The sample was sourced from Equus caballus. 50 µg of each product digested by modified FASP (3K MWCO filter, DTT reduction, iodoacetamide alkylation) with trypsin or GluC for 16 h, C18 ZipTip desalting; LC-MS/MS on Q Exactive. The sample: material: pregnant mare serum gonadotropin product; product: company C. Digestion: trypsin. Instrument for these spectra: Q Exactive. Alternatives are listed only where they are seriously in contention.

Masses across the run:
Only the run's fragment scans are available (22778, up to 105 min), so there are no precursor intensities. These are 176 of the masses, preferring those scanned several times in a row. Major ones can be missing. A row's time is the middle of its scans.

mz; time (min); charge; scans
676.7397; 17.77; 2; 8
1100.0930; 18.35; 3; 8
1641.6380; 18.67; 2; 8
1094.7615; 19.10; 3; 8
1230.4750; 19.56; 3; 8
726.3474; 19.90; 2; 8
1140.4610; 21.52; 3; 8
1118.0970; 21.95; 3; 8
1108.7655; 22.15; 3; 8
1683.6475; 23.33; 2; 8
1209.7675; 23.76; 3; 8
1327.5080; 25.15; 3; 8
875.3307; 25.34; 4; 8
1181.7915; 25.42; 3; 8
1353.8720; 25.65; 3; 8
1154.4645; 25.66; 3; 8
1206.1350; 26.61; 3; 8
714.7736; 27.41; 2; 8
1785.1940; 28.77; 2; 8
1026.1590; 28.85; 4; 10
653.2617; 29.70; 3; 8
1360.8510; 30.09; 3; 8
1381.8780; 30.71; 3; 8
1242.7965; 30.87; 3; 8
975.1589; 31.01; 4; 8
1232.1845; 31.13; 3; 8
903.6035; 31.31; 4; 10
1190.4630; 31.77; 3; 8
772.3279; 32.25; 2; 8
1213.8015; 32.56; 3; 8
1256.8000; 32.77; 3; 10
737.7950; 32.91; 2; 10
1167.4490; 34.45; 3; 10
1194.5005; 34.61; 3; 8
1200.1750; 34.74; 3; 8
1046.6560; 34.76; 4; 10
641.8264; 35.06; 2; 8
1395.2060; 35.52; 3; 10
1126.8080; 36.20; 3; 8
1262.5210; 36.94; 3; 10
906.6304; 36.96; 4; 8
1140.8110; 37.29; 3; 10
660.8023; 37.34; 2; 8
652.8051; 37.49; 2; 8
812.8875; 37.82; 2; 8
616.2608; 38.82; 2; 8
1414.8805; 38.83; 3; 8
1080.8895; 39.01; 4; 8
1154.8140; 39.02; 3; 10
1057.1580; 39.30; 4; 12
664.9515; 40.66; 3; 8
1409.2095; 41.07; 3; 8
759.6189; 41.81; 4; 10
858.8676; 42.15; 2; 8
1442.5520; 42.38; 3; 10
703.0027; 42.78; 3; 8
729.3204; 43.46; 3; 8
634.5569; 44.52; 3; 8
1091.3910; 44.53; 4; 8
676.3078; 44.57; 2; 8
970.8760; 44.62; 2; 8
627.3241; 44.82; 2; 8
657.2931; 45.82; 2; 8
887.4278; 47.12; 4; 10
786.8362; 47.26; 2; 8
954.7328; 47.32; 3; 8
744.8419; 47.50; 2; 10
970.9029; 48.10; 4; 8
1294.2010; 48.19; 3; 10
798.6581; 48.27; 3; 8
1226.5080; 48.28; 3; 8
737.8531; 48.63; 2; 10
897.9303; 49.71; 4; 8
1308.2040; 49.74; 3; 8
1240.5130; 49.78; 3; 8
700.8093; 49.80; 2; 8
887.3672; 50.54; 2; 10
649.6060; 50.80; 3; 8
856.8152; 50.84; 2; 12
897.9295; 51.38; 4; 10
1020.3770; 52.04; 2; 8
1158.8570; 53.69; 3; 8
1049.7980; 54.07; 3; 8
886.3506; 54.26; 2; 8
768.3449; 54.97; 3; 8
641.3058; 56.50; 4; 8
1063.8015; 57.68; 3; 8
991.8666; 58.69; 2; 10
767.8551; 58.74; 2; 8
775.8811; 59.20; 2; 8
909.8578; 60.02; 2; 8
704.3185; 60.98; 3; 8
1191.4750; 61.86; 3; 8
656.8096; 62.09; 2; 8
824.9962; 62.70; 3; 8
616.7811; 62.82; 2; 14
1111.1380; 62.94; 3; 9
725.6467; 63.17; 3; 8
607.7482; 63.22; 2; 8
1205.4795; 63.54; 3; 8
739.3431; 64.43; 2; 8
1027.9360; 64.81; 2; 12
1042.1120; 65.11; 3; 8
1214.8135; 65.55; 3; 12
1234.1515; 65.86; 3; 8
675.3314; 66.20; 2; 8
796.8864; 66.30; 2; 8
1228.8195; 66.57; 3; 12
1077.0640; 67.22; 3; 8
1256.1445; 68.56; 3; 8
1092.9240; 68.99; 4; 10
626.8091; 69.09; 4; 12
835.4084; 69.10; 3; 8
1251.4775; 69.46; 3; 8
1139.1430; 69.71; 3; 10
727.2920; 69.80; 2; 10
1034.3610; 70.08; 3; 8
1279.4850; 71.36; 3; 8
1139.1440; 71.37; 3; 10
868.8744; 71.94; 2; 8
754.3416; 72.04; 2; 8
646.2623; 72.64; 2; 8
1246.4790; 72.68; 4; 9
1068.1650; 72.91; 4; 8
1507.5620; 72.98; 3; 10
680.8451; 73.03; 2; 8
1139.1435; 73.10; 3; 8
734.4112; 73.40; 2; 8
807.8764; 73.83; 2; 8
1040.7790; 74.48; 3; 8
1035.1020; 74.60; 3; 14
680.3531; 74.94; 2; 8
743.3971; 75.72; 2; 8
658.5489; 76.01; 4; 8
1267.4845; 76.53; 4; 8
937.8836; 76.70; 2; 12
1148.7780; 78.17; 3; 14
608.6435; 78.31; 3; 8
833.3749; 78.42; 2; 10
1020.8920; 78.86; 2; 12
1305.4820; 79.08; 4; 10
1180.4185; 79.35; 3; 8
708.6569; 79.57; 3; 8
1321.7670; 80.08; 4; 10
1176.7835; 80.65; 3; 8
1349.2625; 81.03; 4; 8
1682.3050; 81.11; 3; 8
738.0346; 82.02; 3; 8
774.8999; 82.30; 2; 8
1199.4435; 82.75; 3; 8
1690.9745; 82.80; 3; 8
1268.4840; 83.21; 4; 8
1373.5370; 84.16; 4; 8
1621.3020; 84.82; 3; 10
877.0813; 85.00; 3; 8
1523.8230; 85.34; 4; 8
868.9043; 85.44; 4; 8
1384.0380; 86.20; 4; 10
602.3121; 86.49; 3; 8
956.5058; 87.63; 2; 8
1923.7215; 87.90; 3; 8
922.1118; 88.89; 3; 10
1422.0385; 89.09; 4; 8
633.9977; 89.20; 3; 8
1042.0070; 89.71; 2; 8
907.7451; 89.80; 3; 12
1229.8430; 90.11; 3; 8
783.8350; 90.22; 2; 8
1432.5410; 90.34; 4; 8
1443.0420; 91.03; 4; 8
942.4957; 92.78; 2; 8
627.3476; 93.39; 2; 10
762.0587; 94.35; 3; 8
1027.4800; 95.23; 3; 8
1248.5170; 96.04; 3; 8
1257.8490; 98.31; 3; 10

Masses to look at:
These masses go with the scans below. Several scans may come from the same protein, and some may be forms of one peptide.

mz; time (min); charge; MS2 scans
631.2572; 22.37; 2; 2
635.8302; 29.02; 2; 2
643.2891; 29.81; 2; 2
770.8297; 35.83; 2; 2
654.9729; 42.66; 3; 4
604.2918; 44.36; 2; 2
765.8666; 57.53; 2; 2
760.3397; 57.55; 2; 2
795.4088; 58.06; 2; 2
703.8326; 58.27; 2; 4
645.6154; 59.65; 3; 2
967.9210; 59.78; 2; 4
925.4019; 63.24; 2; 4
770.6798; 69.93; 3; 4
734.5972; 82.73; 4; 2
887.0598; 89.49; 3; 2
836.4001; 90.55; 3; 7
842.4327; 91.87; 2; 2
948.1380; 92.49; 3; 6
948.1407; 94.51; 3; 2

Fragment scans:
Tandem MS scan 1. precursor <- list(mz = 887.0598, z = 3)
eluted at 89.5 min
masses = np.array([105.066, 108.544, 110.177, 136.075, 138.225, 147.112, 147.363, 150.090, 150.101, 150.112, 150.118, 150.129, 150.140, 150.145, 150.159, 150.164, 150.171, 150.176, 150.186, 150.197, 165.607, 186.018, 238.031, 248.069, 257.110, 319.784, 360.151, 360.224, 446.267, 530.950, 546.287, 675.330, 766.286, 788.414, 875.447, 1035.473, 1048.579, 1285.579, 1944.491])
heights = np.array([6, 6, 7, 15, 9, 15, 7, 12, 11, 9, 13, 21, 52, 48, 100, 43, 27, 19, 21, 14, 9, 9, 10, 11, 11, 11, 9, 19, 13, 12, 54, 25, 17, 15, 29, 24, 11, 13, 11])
Sequence: SC(+57.02)NTGYTLVGSSFSYC(+57.02)SLEGENVK 0.90
From: Sushi domain-containing protein (A0A3Q2HSL5)
Assigned peaks: {"136.075": "imm. Y", "147.112": "y1", "248.069": "b2", "360.224": "y3", "546.287": "y5", "675.330": "y6", "766.286": "b7-H2O", "788.414": "y7", "875.447": "y8", "1035.473": "y9", "1285.579": "y11"}

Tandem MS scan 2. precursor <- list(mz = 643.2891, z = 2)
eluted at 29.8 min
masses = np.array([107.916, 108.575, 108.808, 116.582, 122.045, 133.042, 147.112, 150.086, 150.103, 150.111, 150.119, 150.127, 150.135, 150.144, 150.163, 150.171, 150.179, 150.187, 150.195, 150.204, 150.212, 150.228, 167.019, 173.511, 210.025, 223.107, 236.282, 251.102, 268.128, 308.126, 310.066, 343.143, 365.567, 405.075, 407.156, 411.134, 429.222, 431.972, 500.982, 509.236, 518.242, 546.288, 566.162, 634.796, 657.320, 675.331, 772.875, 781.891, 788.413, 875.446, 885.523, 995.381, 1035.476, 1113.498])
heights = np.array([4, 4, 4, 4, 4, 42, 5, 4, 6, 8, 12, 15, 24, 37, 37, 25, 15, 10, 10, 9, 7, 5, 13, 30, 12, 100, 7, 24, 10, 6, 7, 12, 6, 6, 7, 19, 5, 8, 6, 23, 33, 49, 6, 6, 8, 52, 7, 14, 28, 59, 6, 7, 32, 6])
Against scan 1, the neutral mass is about 1373.59 Da lighter. The peaks in common include that scan's y1, y5, y6, y7, y8 and y9.
Sequence: SYC(+57.02)SLEGENVK 0.99
From: Sushi domain-containing protein (A0A3Q2HSL5)
Assigned peaks: {"133.042": "imm. C(cam)", "147.112": "y1", "223.107": "a2", "251.102": "b2", "411.134": "b3", "429.222": "y8-H2O^2+", "509.236": "y9-H2O^2+", "518.242": "y9^2+", "546.288": "y5", "657.320": "y6-H2O", "675.331": "y6", "788.413": "y7", "875.446": "y8", "1035.476": "y9"}

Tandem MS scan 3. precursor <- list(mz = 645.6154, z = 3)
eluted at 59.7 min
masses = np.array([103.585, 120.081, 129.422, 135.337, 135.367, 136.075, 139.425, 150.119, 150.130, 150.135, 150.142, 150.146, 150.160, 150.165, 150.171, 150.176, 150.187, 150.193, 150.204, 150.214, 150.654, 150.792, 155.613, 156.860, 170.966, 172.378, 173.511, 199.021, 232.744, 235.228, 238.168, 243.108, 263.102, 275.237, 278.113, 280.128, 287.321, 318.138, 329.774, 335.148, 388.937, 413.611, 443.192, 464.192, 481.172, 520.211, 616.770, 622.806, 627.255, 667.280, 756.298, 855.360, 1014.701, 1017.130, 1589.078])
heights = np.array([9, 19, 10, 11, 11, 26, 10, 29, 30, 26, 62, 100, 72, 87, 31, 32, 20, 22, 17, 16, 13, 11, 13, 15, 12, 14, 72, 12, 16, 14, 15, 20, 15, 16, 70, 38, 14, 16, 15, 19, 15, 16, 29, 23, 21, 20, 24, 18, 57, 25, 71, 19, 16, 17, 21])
Sequence: NQNYFPAGSTVEYEC(+57.02)R 0.99
From: Sushi domain-containing protein (A0A3Q2HSL5)
Assigned peaks: {"120.081": "imm. F", "136.075": "imm. Y", "243.108": "b2", "335.148": "y2", "464.192": "y3", "520.211": "b4", "627.255": "y4", "667.280": "b5", "756.298": "y5", "855.360": "y6"}

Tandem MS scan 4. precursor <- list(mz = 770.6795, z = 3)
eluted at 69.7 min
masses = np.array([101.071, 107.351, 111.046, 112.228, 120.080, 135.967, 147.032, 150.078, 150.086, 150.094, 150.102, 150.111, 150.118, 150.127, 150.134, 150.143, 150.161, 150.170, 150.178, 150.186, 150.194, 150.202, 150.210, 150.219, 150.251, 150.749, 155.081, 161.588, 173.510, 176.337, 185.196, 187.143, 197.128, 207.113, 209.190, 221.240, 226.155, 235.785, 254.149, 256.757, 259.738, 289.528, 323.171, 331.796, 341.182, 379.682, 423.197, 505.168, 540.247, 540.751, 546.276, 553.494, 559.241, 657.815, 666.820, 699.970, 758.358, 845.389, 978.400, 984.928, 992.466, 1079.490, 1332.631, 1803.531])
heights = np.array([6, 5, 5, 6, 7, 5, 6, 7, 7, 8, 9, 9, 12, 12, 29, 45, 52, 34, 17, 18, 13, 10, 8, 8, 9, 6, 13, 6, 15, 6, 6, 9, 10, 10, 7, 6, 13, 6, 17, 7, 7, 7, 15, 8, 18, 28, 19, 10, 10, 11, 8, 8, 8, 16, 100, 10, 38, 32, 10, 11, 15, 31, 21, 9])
Sequence: ITQC(+57.02)DSC(+57.02)IPGVSFSPDYHAR 0.90
From: CD27 antigen (CD27, A0A9L0T720)
Assigned peaks: {"101.071": "imm. Q", "120.080": "imm. F", "187.143": "a2", "197.128": "b2-H2O", "254.149": "internal PGV", "341.182": "internal PGVS", "379.682": "y6^2+", "423.197": "y7^2+", "505.168": "internal TQC(+57.02)D", "540.247": "y9^2+", "540.751": "y9^2+ iso1", "546.276": "y4", "657.815": "y12-H2O^2+", "666.820": "y12^2+", "758.358": "y6", "845.389": "y7", "978.400": "b8", "1079.490": "y9", "1332.631": "y12"}

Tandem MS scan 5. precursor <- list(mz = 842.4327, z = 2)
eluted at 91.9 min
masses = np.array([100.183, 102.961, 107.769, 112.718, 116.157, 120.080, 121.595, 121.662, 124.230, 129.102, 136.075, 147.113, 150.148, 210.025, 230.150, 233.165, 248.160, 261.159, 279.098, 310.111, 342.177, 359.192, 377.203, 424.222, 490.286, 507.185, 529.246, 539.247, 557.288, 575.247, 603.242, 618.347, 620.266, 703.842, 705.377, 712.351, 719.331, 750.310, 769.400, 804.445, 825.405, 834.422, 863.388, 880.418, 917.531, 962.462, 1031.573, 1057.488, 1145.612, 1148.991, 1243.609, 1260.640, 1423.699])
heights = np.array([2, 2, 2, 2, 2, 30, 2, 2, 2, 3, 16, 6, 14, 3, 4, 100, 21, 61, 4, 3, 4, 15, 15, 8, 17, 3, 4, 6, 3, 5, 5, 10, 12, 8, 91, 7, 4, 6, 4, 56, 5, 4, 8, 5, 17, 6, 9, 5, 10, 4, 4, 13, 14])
Sequence: FIYDNNLVSQLETK 0.99
From: Transcobalamin 1 (TCN1, A0A9L0T6I6)
Assigned peaks: {"120.080": "imm. F", "129.102": "y1-H2O", "136.075": "imm. Y", "147.113": "y1", "230.150": "y2-H2O", "233.165": "a2", "248.160": "y2", "261.159": "b2", "279.098": "internal YD", "342.177": "internal NNL", "359.192": "y3-H2O", "377.203": "y3", "424.222": "b3", "490.286": "y4", "507.185": "internal YDNN", "539.247": "b4", "618.347": "y5", "703.842": "y12-NH3^2+", "705.377": "y6", "712.351": "y12^2+", "750.310": "b6-NH3", "804.445": "y7", "863.388": "b7-NH3", "880.418": "b7", "917.531": "y8", "962.462": "b8-NH3", "1031.573": "y9", "1145.612": "y10", "1243.609": "y11-NH3", "1260.640": "y11", "1423.699": "y12"}

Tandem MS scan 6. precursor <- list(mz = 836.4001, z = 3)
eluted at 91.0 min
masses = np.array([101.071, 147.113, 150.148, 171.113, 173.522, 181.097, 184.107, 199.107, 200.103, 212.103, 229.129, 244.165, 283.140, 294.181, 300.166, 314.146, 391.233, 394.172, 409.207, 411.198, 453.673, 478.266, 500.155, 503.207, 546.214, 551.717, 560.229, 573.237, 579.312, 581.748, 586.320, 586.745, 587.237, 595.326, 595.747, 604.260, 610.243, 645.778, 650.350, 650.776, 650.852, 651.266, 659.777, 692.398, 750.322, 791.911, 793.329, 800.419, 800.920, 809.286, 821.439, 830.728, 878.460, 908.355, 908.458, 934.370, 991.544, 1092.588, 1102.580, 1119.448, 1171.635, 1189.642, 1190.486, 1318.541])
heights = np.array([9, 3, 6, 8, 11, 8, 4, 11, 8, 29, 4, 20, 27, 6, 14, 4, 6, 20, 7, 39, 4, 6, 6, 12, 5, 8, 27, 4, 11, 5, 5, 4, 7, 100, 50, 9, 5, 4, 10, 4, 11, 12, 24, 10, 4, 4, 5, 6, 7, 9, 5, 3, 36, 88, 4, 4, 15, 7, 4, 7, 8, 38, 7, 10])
Sequence: DC(+57.02)SHPPDVPNAQPTLGELTSFPK 0.99
From: Sushi domain-containing protein (A0A3Q2HSL5)
Assigned peaks: {"101.071": "imm. Q", "147.113": "y1", "171.113": "internal LG", "181.097": "internal PT-H2O", "184.107": "internal PN-CO", "199.107": "internal PT", "200.103": "internal AQ", "212.103": "internal PN", "244.165": "y2", "283.140": "internal PNA", "314.146": "internal NAQ", "391.233": "y3", "409.207": "internal PPDV", "411.198": "internal PNAQ", "478.266": "y4", "500.155": "b4", "503.207": "b9^2+", "551.717": "b10-NH3^2+", "560.229": "b10^2+", "579.312": "y5", "586.320": "y11-H2O^2+", "586.745": "b11-H2O^2+", "587.237": "b11-NH3^2+", "595.326": "y11^2+", "595.747": "b11^2+", "650.350": "y12-H2O^2+", "650.776": "b12-H2O^2+", "650.852": "y12-H2O^2+ iso1", "651.266": "b12-NH3^2+", "659.777": "b12^2+", "692.398": "y6", "791.911": "y15-NH3^2+", "800.419": "y15^2+", "800.920": "y15^2+ iso1", "809.286": "b7", "821.439": "y7", "830.728": "precursor-NH3^3+", "878.460": "y8", "908.355": "b8", "991.544": "y9", "1092.588": "y10", "1119.448": "b10", "1171.635": "y11-H2O", "1189.642": "y11", "1190.486": "b11", "1318.541": "b12"}

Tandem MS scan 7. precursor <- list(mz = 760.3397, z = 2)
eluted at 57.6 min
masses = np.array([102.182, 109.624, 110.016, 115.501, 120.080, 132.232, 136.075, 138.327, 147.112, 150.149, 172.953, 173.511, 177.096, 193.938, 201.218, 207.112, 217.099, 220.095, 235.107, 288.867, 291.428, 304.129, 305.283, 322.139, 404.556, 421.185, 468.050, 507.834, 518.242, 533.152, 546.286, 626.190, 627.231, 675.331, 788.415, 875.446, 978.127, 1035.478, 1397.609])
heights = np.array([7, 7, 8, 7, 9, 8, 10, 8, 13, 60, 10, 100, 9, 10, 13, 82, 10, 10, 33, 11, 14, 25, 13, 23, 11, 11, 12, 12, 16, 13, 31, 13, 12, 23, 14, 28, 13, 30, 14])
Against scan 2, the neutral mass is about 234.10 Da heavier. Recurring here: scan 2's y1, y5, y6, y7, y8, y9 and y9^2+.
Sequence: SFSYC(+57.02)SLEGENVK 0.99
From: Sushi domain-containing protein (A0A3Q2HSL5)
Assigned peaks: {"120.080": "imm. F", "136.075": "imm. Y", "147.112": "y1", "207.112": "a2", "217.099": "b2-H2O", "235.107": "b2", "304.129": "b3-H2O", "322.139": "b3", "518.242": "y9^2+", "546.286": "y5", "675.331": "y6", "788.415": "y7", "875.446": "y8", "1035.478": "y9"}

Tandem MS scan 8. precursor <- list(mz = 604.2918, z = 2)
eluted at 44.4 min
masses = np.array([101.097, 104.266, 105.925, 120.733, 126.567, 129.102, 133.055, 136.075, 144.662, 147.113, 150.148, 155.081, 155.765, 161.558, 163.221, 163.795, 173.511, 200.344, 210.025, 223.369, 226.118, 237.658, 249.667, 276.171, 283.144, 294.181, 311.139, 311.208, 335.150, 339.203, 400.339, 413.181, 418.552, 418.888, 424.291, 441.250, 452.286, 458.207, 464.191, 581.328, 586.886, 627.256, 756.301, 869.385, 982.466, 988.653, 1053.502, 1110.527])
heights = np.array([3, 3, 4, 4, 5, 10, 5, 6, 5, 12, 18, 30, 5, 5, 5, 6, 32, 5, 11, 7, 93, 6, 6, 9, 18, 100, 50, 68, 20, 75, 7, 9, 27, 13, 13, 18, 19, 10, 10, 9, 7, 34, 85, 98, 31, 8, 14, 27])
Sequence: PGAIIEYEC(+57.02)R 0.99
From: Membrane cofactor protein (A0A3Q2HHC7)
Assigned peaks: {"136.075": "imm. Y", "155.081": "b2", "226.118": "b3", "311.208": "a4", "335.150": "y2", "339.203": "b4", "424.291": "a5", "452.286": "b5", "464.191": "y3", "581.328": "b6", "627.256": "y4", "756.301": "y5", "869.385": "y6", "982.466": "y7", "1053.502": "y8", "1110.527": "y9"}

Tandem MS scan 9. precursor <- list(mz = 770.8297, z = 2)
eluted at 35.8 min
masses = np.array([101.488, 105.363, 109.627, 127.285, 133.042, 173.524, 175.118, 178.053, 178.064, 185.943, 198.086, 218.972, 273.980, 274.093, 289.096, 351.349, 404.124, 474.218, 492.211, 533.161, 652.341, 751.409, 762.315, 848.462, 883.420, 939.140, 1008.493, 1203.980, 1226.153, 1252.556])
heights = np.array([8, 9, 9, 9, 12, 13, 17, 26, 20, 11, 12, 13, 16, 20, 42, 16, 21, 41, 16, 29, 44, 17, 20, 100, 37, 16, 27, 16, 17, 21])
Sequence: C(+57.02)QDEC(+57.02)PVGTYGVR 0.99
From: Multiple epidermal growth factor-like domains protein 10 (MEGF10, F6QX70)
Assigned peaks: {"133.042": "a1", "175.118": "y1", "289.096": "b2", "404.124": "b3", "533.161": "b4", "652.341": "y6", "751.409": "y7", "762.315": "precursor-NH3^2+", "848.462": "y8", "1008.493": "y9", "1252.556": "y11"}

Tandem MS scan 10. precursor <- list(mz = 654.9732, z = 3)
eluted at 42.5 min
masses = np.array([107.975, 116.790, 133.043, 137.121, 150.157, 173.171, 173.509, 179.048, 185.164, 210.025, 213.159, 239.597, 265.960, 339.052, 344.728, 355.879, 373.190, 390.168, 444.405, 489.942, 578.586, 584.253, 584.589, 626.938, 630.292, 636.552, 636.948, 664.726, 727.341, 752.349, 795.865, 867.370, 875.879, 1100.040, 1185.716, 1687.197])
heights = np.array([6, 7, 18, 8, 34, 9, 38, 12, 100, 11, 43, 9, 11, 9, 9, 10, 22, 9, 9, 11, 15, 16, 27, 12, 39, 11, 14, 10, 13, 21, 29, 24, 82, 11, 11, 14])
Sequence: LVC(+57.02)SGNDVWSSKPPEC(+57.02)K 0.90
From: Membrane cofactor protein (A0A3Q2HHC7)
Assigned peaks: {"133.043": "imm. C(cam)", "185.164": "a2", "213.159": "b2", "373.190": "b3", "584.253": "y15^3+", "584.589": "y15^3+ iso1", "630.292": "y5", "752.349": "y13^2+", "795.865": "y14^2+", "867.370": "y15-NH3^2+", "875.879": "y15^2+"}

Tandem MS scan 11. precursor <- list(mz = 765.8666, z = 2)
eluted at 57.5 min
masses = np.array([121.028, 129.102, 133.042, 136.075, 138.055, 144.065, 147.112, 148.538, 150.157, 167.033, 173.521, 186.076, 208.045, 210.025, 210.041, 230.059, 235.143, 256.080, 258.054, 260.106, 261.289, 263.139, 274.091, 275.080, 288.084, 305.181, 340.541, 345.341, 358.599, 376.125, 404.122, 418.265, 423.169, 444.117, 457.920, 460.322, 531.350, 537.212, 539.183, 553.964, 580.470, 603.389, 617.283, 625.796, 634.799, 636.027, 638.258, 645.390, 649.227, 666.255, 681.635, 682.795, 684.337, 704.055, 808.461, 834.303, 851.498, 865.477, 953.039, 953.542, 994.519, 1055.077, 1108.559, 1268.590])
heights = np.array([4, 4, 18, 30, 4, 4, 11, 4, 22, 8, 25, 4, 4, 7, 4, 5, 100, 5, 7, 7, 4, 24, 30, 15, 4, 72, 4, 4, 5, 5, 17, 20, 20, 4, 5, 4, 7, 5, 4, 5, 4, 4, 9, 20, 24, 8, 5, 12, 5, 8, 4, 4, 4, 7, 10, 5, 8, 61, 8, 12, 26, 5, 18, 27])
Sequence: YVC(+57.02)NEGYNLIGTK 0.99
From: Membrane cofactor protein (A0A3Q2HHC7)
Assigned peaks: {"129.102": "y1-H2O", "133.042": "imm. C(cam)", "136.075": "imm. Y", "147.112": "y1", "235.143": "a2", "260.106": "internal VC(+57.02)", "263.139": "b2", "275.080": "internal C(+57.02)N", "305.181": "y3", "404.122": "internal C(+57.02)NE", "418.265": "y4", "423.169": "b3", "531.350": "y5", "537.212": "b4", "625.796": "y11-H2O^2+", "634.799": "y11^2+", "638.258": "a5", "645.390": "y6", "649.227": "b5-NH3", "666.255": "b5", "684.337": "y12^2+", "808.461": "y7", "865.477": "y8", "994.519": "y9", "1108.559": "y10", "1268.590": "y11"}

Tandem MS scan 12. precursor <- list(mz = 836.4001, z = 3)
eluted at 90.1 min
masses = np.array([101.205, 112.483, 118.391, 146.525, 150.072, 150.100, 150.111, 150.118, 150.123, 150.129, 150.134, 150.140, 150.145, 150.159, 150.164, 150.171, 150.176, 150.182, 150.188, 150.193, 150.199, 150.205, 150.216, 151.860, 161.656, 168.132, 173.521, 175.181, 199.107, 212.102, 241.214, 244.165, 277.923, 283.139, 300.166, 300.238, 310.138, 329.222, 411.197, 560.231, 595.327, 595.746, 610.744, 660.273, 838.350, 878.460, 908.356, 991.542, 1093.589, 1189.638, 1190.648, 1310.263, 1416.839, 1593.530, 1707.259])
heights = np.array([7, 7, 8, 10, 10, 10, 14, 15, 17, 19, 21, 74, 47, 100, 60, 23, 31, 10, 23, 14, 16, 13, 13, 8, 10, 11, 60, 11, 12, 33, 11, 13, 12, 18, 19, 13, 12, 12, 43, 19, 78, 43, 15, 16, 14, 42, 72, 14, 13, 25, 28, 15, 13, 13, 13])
The same precursor as scan 6. Recurring here: scan 6's b8, b10^2+, b11^2+, y2, y8, y9, y11 and y11^2+.
Sequence: DC(+57.02)SHPPDVPNAQPTLGELTSFPK 0.90
From: Sushi domain-containing protein (A0A3Q2HSL5)
Assigned peaks: {"244.165": "y2", "283.139": "internal PNA", "310.138": "internal PPD", "411.197": "internal PNAQ", "560.231": "b10^2+", "595.327": "y11^2+", "595.746": "b11^2+", "878.460": "y8", "908.356": "b8", "991.542": "y9", "1189.638": "y11", "1190.648": "y11 iso1"}

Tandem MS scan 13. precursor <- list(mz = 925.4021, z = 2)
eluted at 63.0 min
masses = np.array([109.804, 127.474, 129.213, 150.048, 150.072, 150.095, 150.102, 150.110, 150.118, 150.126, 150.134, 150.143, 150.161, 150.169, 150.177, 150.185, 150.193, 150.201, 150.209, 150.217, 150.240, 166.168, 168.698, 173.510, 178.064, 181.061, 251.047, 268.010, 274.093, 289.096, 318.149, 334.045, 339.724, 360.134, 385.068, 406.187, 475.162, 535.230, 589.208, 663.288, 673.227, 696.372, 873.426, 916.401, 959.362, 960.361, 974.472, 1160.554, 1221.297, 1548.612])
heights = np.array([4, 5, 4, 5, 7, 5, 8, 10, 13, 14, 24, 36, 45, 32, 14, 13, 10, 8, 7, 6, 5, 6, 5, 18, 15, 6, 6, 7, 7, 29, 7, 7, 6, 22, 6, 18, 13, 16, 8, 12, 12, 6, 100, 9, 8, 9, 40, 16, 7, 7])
Sequence: C(+57.02)QADNTWTPLQEAC(+57.02)R 0.99
From: Membrane cofactor protein (A0A3Q2HHC7)
Assigned peaks: {"289.096": "b2", "360.134": "b3", "406.187": "y3", "475.162": "b4", "535.230": "y4", "589.208": "b5", "663.288": "y5", "673.227": "b6-NH3", "873.426": "y7", "916.401": "precursor-H2O^2+", "959.362": "b8-H2O", "960.361": "b8-NH3", "974.472": "y8", "1160.554": "y9"}

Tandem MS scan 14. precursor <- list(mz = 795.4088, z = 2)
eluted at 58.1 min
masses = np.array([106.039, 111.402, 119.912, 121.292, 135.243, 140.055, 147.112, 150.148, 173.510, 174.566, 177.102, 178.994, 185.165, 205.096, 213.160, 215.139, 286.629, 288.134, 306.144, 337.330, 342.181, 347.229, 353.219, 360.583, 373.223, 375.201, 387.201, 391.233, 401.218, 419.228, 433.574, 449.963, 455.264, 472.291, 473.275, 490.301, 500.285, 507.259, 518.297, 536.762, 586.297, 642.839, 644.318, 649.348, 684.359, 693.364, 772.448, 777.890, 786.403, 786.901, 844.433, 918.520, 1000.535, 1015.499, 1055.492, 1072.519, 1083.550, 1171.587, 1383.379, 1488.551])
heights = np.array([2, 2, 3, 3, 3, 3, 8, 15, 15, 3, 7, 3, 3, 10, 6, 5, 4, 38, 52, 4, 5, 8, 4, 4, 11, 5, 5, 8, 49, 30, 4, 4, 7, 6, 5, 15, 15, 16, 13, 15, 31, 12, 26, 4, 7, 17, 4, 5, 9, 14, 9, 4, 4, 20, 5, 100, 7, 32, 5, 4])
Sequence: GFTLVGGNSIHC(+57.02)TVK 0.99
From: Sushi domain-containing protein (A0A3Q2HSL5)
Assigned peaks: {"147.112": "y1", "177.102": "a2", "185.165": "internal LV-CO", "205.096": "b2", "213.160": "internal LV", "215.139": "internal TL", "288.134": "b3-H2O", "306.144": "b3", "347.229": "y3", "391.233": "a4", "401.218": "b4-H2O", "419.228": "b4", "490.301": "a5", "500.285": "b5-H2O", "507.259": "y4", "518.297": "b5", "536.762": "y10^2+", "586.297": "y11^2+", "642.839": "y12^2+", "644.318": "y5", "684.359": "y13-H2O^2+", "693.364": "y13^2+", "786.403": "precursor-H2O^2+", "786.901": "precursor-NH3^2+", "844.433": "y7", "1015.499": "y9", "1055.492": "y10-NH3", "1072.519": "y10", "1083.550": "b11", "1171.587": "y11"}

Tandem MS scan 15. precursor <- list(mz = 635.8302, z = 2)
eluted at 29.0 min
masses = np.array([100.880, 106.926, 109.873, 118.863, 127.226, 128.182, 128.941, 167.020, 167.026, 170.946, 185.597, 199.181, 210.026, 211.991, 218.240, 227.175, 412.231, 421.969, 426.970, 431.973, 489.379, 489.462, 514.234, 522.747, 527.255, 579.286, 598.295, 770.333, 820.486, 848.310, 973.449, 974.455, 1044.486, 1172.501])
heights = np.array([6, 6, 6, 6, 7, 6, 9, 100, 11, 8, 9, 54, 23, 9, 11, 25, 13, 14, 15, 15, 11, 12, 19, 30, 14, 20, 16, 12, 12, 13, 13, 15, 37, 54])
Sequence: LIANNFADHQK 0.99
From: Coagulation factor V (F5, F7DZ01)
Assigned peaks: {"199.181": "a2", "227.175": "b2", "412.231": "y3", "514.234": "y9-NH3^2+", "522.747": "y9^2+", "527.255": "y4", "579.286": "y10^2+", "598.295": "y5", "973.449": "y8", "974.455": "y8 iso1", "1044.486": "y9"}

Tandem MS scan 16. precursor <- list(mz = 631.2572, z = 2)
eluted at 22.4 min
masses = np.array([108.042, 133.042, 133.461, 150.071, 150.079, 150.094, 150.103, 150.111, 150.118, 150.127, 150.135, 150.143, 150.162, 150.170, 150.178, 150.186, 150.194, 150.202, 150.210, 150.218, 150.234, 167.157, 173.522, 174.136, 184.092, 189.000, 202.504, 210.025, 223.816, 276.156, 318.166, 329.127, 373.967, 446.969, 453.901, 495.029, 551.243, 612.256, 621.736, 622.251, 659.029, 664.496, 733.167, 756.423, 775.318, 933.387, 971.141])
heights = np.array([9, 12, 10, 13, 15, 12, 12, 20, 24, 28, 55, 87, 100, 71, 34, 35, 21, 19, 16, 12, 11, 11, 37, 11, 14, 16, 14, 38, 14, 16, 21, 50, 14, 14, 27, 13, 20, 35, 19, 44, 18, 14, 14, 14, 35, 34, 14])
Sequence: C(+57.02)PAGTYGYGC(+57.02)R 0.65 or something unlisted 0.35
From: Multiple epidermal growth factor-like domains protein 10 (MEGF10, F6QX70), if the peptide is right
Assigned peaks: {"133.042": "a1", "329.127": "b3", "551.243": "y10^2+", "612.256": "y5", "622.251": "precursor-H2O^2+", "775.318": "y6", "933.387": "y8"}

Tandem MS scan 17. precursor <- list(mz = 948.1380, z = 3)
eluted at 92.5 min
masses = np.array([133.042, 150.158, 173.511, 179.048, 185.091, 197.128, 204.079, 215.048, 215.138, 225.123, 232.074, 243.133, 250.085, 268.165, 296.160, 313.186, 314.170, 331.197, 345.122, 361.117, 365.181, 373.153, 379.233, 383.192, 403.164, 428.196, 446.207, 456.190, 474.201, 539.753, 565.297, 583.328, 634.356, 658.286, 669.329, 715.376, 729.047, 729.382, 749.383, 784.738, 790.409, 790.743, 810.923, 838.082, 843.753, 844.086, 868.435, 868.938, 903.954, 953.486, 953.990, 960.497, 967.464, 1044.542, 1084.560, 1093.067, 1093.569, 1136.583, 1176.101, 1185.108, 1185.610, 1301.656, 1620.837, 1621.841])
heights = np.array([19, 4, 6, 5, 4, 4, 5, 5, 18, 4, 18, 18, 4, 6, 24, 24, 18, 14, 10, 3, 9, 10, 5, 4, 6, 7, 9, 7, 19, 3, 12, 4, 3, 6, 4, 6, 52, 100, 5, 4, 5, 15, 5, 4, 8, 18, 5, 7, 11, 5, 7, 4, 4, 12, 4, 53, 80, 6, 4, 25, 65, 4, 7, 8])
Sequence: EIAC(+57.02)PSPPAIAN(+0.98)GIILEQHDTYIYR 0.99
From: Sushi domain-containing protein (A0A3Q2HSL5)
Assigned peaks: {"133.042": "imm. C(cam)", "215.138": "a2", "225.123": "b2-H2O", "243.133": "b2", "296.160": "b3-H2O", "314.170": "b3", "345.122": "internal C(+57.02)PS", "379.233": "internal PPAI", "446.207": "a4", "456.190": "b4-H2O", "474.201": "b4", "539.753": "y8-NH3^2+", "565.297": "internal PPAIAN(+0.98)", "658.286": "b6", "669.329": "y10^2+", "715.376": "y5", "810.923": "y13^2+", "843.753": "y22^3+", "844.086": "y22^3+ iso1", "868.435": "y14^2+", "868.938": "y14^2+ iso1", "903.954": "y15^2+", "960.497": "y16^2+", "967.464": "y7", "1044.542": "y18^2+", "1084.560": "y19-NH3^2+", "1093.067": "y19^2+", "1093.569": "y19^2+ iso1", "1136.583": "y20^2+", "1176.101": "y21-H2O^2+", "1185.108": "y21^2+", "1185.610": "y21^2+ iso1", "1620.837": "y13", "1621.841": "y13 iso1"}

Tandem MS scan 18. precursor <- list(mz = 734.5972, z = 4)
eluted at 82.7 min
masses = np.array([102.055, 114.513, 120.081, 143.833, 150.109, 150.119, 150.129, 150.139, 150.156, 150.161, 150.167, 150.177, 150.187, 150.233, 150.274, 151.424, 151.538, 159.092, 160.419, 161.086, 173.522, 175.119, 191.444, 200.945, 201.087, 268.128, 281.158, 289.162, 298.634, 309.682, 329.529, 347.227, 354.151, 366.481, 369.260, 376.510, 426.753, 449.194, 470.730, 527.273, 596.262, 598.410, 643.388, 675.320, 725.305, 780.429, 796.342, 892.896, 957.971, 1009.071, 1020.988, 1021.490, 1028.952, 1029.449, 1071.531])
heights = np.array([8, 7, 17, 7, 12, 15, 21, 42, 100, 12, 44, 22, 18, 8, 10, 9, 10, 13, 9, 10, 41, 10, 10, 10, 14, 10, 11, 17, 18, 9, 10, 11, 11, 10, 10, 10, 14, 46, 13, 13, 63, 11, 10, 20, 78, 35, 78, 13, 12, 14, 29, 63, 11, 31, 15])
Sequence: VPGKPDSVVC(+57.02)LENDKWSEVAEFC(+57.02)NR 0.90
From: Sushi domain-containing protein (A0A3Q2HSL5)
Assigned peaks: {"102.055": "imm. E", "120.081": "imm. F", "159.092": "imm. W", "175.119": "y1", "289.162": "y2", "298.634": "y4^2+", "354.151": "y5-H2O^2+", "449.194": "y3", "596.262": "y4", "725.305": "y5", "780.429": "b8", "796.342": "y6", "1020.988": "b18^2+", "1021.490": "b18^2+ iso1", "1028.952": "y16^2+"}

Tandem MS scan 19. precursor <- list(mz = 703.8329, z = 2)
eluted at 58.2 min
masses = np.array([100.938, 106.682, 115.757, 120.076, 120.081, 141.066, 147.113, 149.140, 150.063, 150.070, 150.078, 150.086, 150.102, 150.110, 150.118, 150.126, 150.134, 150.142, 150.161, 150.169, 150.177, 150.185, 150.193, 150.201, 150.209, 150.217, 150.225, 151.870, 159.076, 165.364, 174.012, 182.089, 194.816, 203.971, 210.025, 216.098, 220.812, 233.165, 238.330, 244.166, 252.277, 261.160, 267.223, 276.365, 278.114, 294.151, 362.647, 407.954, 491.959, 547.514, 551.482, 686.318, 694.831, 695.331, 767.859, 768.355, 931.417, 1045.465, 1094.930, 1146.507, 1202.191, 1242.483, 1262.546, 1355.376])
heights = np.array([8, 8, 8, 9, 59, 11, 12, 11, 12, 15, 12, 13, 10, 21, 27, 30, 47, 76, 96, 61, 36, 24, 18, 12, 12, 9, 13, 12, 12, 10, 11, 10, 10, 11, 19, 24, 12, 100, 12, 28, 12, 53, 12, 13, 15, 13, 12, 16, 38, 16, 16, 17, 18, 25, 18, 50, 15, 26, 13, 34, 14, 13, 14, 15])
Sequence: FLTNYDTNSGFK 0.80 or something unlisted 0.20
From: Lysosome-associated membrane glycoprotein 1 (LAMP1, A0A9L0TAL9), if the peptide is right
Assigned peaks: {"120.081": "imm. F", "147.113": "y1", "233.165": "a2", "261.160": "b2", "694.831": "precursor-H2O^2+", "695.331": "precursor-H2O^2+ iso1", "768.355": "y7", "931.417": "y8", "1045.465": "y9", "1146.507": "y10"}

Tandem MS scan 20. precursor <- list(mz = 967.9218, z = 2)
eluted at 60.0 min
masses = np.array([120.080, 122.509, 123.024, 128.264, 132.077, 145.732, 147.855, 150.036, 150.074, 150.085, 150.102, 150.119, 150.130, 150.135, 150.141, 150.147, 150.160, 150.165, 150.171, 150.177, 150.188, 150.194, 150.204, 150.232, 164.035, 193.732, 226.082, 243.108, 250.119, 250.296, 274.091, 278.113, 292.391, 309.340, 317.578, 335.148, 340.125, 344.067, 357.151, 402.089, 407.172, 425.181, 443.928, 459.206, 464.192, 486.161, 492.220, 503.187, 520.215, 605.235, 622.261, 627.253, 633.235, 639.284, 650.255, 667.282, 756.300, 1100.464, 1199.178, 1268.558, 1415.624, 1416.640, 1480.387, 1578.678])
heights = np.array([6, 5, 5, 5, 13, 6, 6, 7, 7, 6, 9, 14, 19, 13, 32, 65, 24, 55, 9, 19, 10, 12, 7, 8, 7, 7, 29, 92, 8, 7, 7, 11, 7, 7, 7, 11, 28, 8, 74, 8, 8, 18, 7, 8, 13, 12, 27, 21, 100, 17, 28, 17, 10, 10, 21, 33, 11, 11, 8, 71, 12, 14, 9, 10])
The same neutral mass as scan 3, in a different charge state and at about the same time. Recurring here: scan 3's b2, b4, b5, y2, y3, y4 and y5.
Sequence: NQNYFPAGSTVEYEC(+57.02)R 0.99
From: Sushi domain-containing protein (A0A3Q2HSL5)
Assigned peaks: {"120.080": "imm. F", "226.082": "b2-NH3", "243.108": "b2", "250.119": "internal NY-CO", "278.113": "internal NY", "335.148": "y2", "340.125": "b3-NH3", "357.151": "b3", "425.181": "internal NYF", "464.192": "y3", "492.220": "a4", "503.187": "b4-NH3", "520.215": "b4", "627.253": "y4", "639.284": "a5", "650.255": "b5-NH3", "667.282": "b5", "756.300": "y5", "1100.464": "y9", "1268.558": "y11", "1415.624": "y12", "1578.678": "y13"}

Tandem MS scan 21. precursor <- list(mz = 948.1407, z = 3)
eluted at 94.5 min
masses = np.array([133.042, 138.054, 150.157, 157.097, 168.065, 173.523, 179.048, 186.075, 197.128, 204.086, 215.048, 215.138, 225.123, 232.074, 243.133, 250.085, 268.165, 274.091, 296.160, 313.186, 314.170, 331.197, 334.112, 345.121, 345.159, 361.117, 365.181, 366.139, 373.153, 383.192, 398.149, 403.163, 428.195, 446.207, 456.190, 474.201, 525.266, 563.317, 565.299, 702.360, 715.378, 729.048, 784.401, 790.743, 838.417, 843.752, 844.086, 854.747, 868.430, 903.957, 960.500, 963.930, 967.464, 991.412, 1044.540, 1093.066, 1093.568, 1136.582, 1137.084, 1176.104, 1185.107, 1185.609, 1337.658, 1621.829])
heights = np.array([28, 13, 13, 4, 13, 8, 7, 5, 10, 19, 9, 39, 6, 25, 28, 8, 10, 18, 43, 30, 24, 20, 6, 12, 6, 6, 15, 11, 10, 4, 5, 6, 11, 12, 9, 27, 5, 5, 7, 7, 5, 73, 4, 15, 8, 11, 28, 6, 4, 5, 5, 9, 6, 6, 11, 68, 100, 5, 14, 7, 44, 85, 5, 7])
The same precursor as scan 17, but 2 min later. Recurring here: scan 17's y14^2+, y15^2+, y16^2+, y18^2+, y19^2+, y20^2+, y21^2+ and y22^3+.
Sequence: EIAC(+57.02)PSPPAIAN(+0.98)GIILEQHDTYIYR 0.90 or EIAC(+57.02)PSPPAIANGIILEQ(+0.98)HDTYIYR 0.05
The peaks do not settle the modification site.
From: Sushi domain-containing protein (A0A3Q2HSL5)
Assigned peaks, taking the likeliest candidate: {"133.042": "imm. C(cam)", "215.138": "a2", "225.123": "b2-H2O", "243.133": "b2", "296.160": "b3-H2O", "314.170": "b3", "345.121": "internal C(+57.02)PS", "345.159": "internal IAC(+57.02)", "446.207": "a4", "456.190": "b4-H2O", "474.201": "b4", "525.266": "internal PAIAN(+0.98)G", "563.317": "internal PSPPAI", "565.299": "internal PPAIAN(+0.98)", "715.378": "y5", "843.752": "y22^3+", "844.086": "y22^3+ iso1", "868.430": "y14^2+", "903.957": "y15^2+", "960.500": "y16^2+", "967.464": "y7", "1044.540": "y18^2+", "1093.066": "y19^2+", "1093.568": "y19^2+ iso1", "1136.582": "y20^2+", "1176.104": "y21-H2O^2+", "1185.107": "y21^2+", "1185.609": "y21^2+ iso1", "1337.658": "y10"}

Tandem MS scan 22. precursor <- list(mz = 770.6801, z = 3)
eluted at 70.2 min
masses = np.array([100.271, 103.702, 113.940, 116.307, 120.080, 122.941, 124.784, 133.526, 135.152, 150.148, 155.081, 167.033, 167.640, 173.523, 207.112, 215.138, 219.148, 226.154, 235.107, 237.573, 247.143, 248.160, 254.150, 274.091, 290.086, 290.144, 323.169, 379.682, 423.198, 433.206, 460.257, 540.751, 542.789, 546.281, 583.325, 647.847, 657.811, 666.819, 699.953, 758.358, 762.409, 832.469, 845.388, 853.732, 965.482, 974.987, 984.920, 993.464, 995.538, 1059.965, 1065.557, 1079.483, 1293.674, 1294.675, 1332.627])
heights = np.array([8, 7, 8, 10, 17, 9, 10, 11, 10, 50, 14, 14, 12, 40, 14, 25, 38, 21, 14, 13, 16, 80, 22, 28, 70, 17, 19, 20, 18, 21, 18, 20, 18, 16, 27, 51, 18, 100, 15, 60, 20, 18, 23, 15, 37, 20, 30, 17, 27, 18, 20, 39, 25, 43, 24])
The same precursor as scan 4 and at about the same time. Shared peaks include that scan's y4, y6, y6^2+, y7, y7^2+, y9, y12 and y12^2+.
Sequence: ITQC(+57.02)DSC(+57.02)IPGVSFSPDYHAR 0.90
From: CD27 antigen (CD27, A0A9L0T720)
Assigned peaks: {"120.080": "imm. F", "215.138": "b2", "254.150": "internal PGV", "379.682": "y6^2+", "423.198": "y7^2+", "546.281": "y4", "657.811": "y12-H2O^2+", "666.819": "y12^2+", "758.358": "y6", "845.388": "y7", "1079.483": "y9", "1332.627": "y12"}

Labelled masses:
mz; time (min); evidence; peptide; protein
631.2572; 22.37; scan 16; C(+57.02)PAGTYGYGC(+57.02)R (uncertain); MEGF10, if the peptide is right
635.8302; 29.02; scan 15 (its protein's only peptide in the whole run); LIANNFADHQK; Coagulation factor V (F7DZ01) (rests on one peptide)
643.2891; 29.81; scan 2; SYC(+57.02)SLEGENVK; Sushi domain-containing protein (A0A3Q2HSL5)
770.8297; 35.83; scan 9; C(+57.02)QDEC(+57.02)PVGTYGVR; MEGF10
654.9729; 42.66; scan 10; LVC(+57.02)SGNDVWSSKPPEC(+57.02)K; Membrane cofactor protein (A0A3Q2HHC7)
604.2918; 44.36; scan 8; PGAIIEYEC(+57.02)R; Membrane cofactor protein (A0A3Q2HHC7)
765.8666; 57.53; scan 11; YVC(+57.02)NEGYNLIGTK; Membrane cofactor protein (A0A3Q2HHC7)
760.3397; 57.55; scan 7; SFSYC(+57.02)SLEGENVK; Sushi domain-containing protein (A0A3Q2HSL5)
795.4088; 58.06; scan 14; GFTLVGGNSIHC(+57.02)TVK; Sushi domain-containing protein (A0A3Q2HSL5)
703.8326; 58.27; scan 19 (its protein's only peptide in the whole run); FLTNYDTNSGFK (uncertain); LAMP1, if the peptide is right (rests on one peptide)
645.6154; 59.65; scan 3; NQNYFPAGSTVEYEC(+57.02)R; Sushi domain-containing protein (A0A3Q2HSL5)
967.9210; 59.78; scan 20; NQNYFPAGSTVEYEC(+57.02)R; Sushi domain-containing protein (A0A3Q2HSL5)
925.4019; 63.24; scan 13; C(+57.02)QADNTWTPLQEAC(+57.02)R; Membrane cofactor protein (A0A3Q2HHC7)
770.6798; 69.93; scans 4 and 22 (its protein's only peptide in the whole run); ITQC(+57.02)DSC(+57.02)IPGVSFSPDYHAR; CD27 (rests on one peptide)
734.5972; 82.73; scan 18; VPGKPDSVVC(+57.02)LENDKWSEVAEFC(+57.02)NR; Sushi domain-containing protein (A0A3Q2HSL5)
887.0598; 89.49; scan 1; SC(+57.02)NTGYTLVGSSFSYC(+57.02)SLEGENVK; Sushi domain-containing protein (A0A3Q2HSL5)
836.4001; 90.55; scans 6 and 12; DC(+57.02)SHPPDVPNAQPTLGELTSFPK; Sushi domain-containing protein (A0A3Q2HSL5)
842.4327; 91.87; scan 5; FIYDNNLVSQLETK; TCN1
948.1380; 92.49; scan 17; EIAC(+57.02)PSPPAIAN(+0.98)GIILEQHDTYIYR; Sushi domain-containing protein (A0A3Q2HSL5)
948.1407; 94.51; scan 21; EIAC(+57.02)PSPPAIAN(+0.98)GIILEQHDTYIYR (site uncertain); Sushi domain-containing protein (A0A3Q2HSL5)

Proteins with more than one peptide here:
- Scans 1, 2, 3, 6, 7, 12, 14, 17, 18, 20 and 21: 8 peptides of Sushi domain-containing protein (A0A3Q2HSL5). These scans cover residues 43-65, 80-104, 123-138, 197-220, 230-254 and 264-278 of its 461 residues.
- Scans 8, 10, 11 and 13: 4 peptides of Membrane cofactor protein (A0A3Q2HHC7). These scans cover residues 64-73, 89-103, 196-208 and 279-295 of its 456 residues.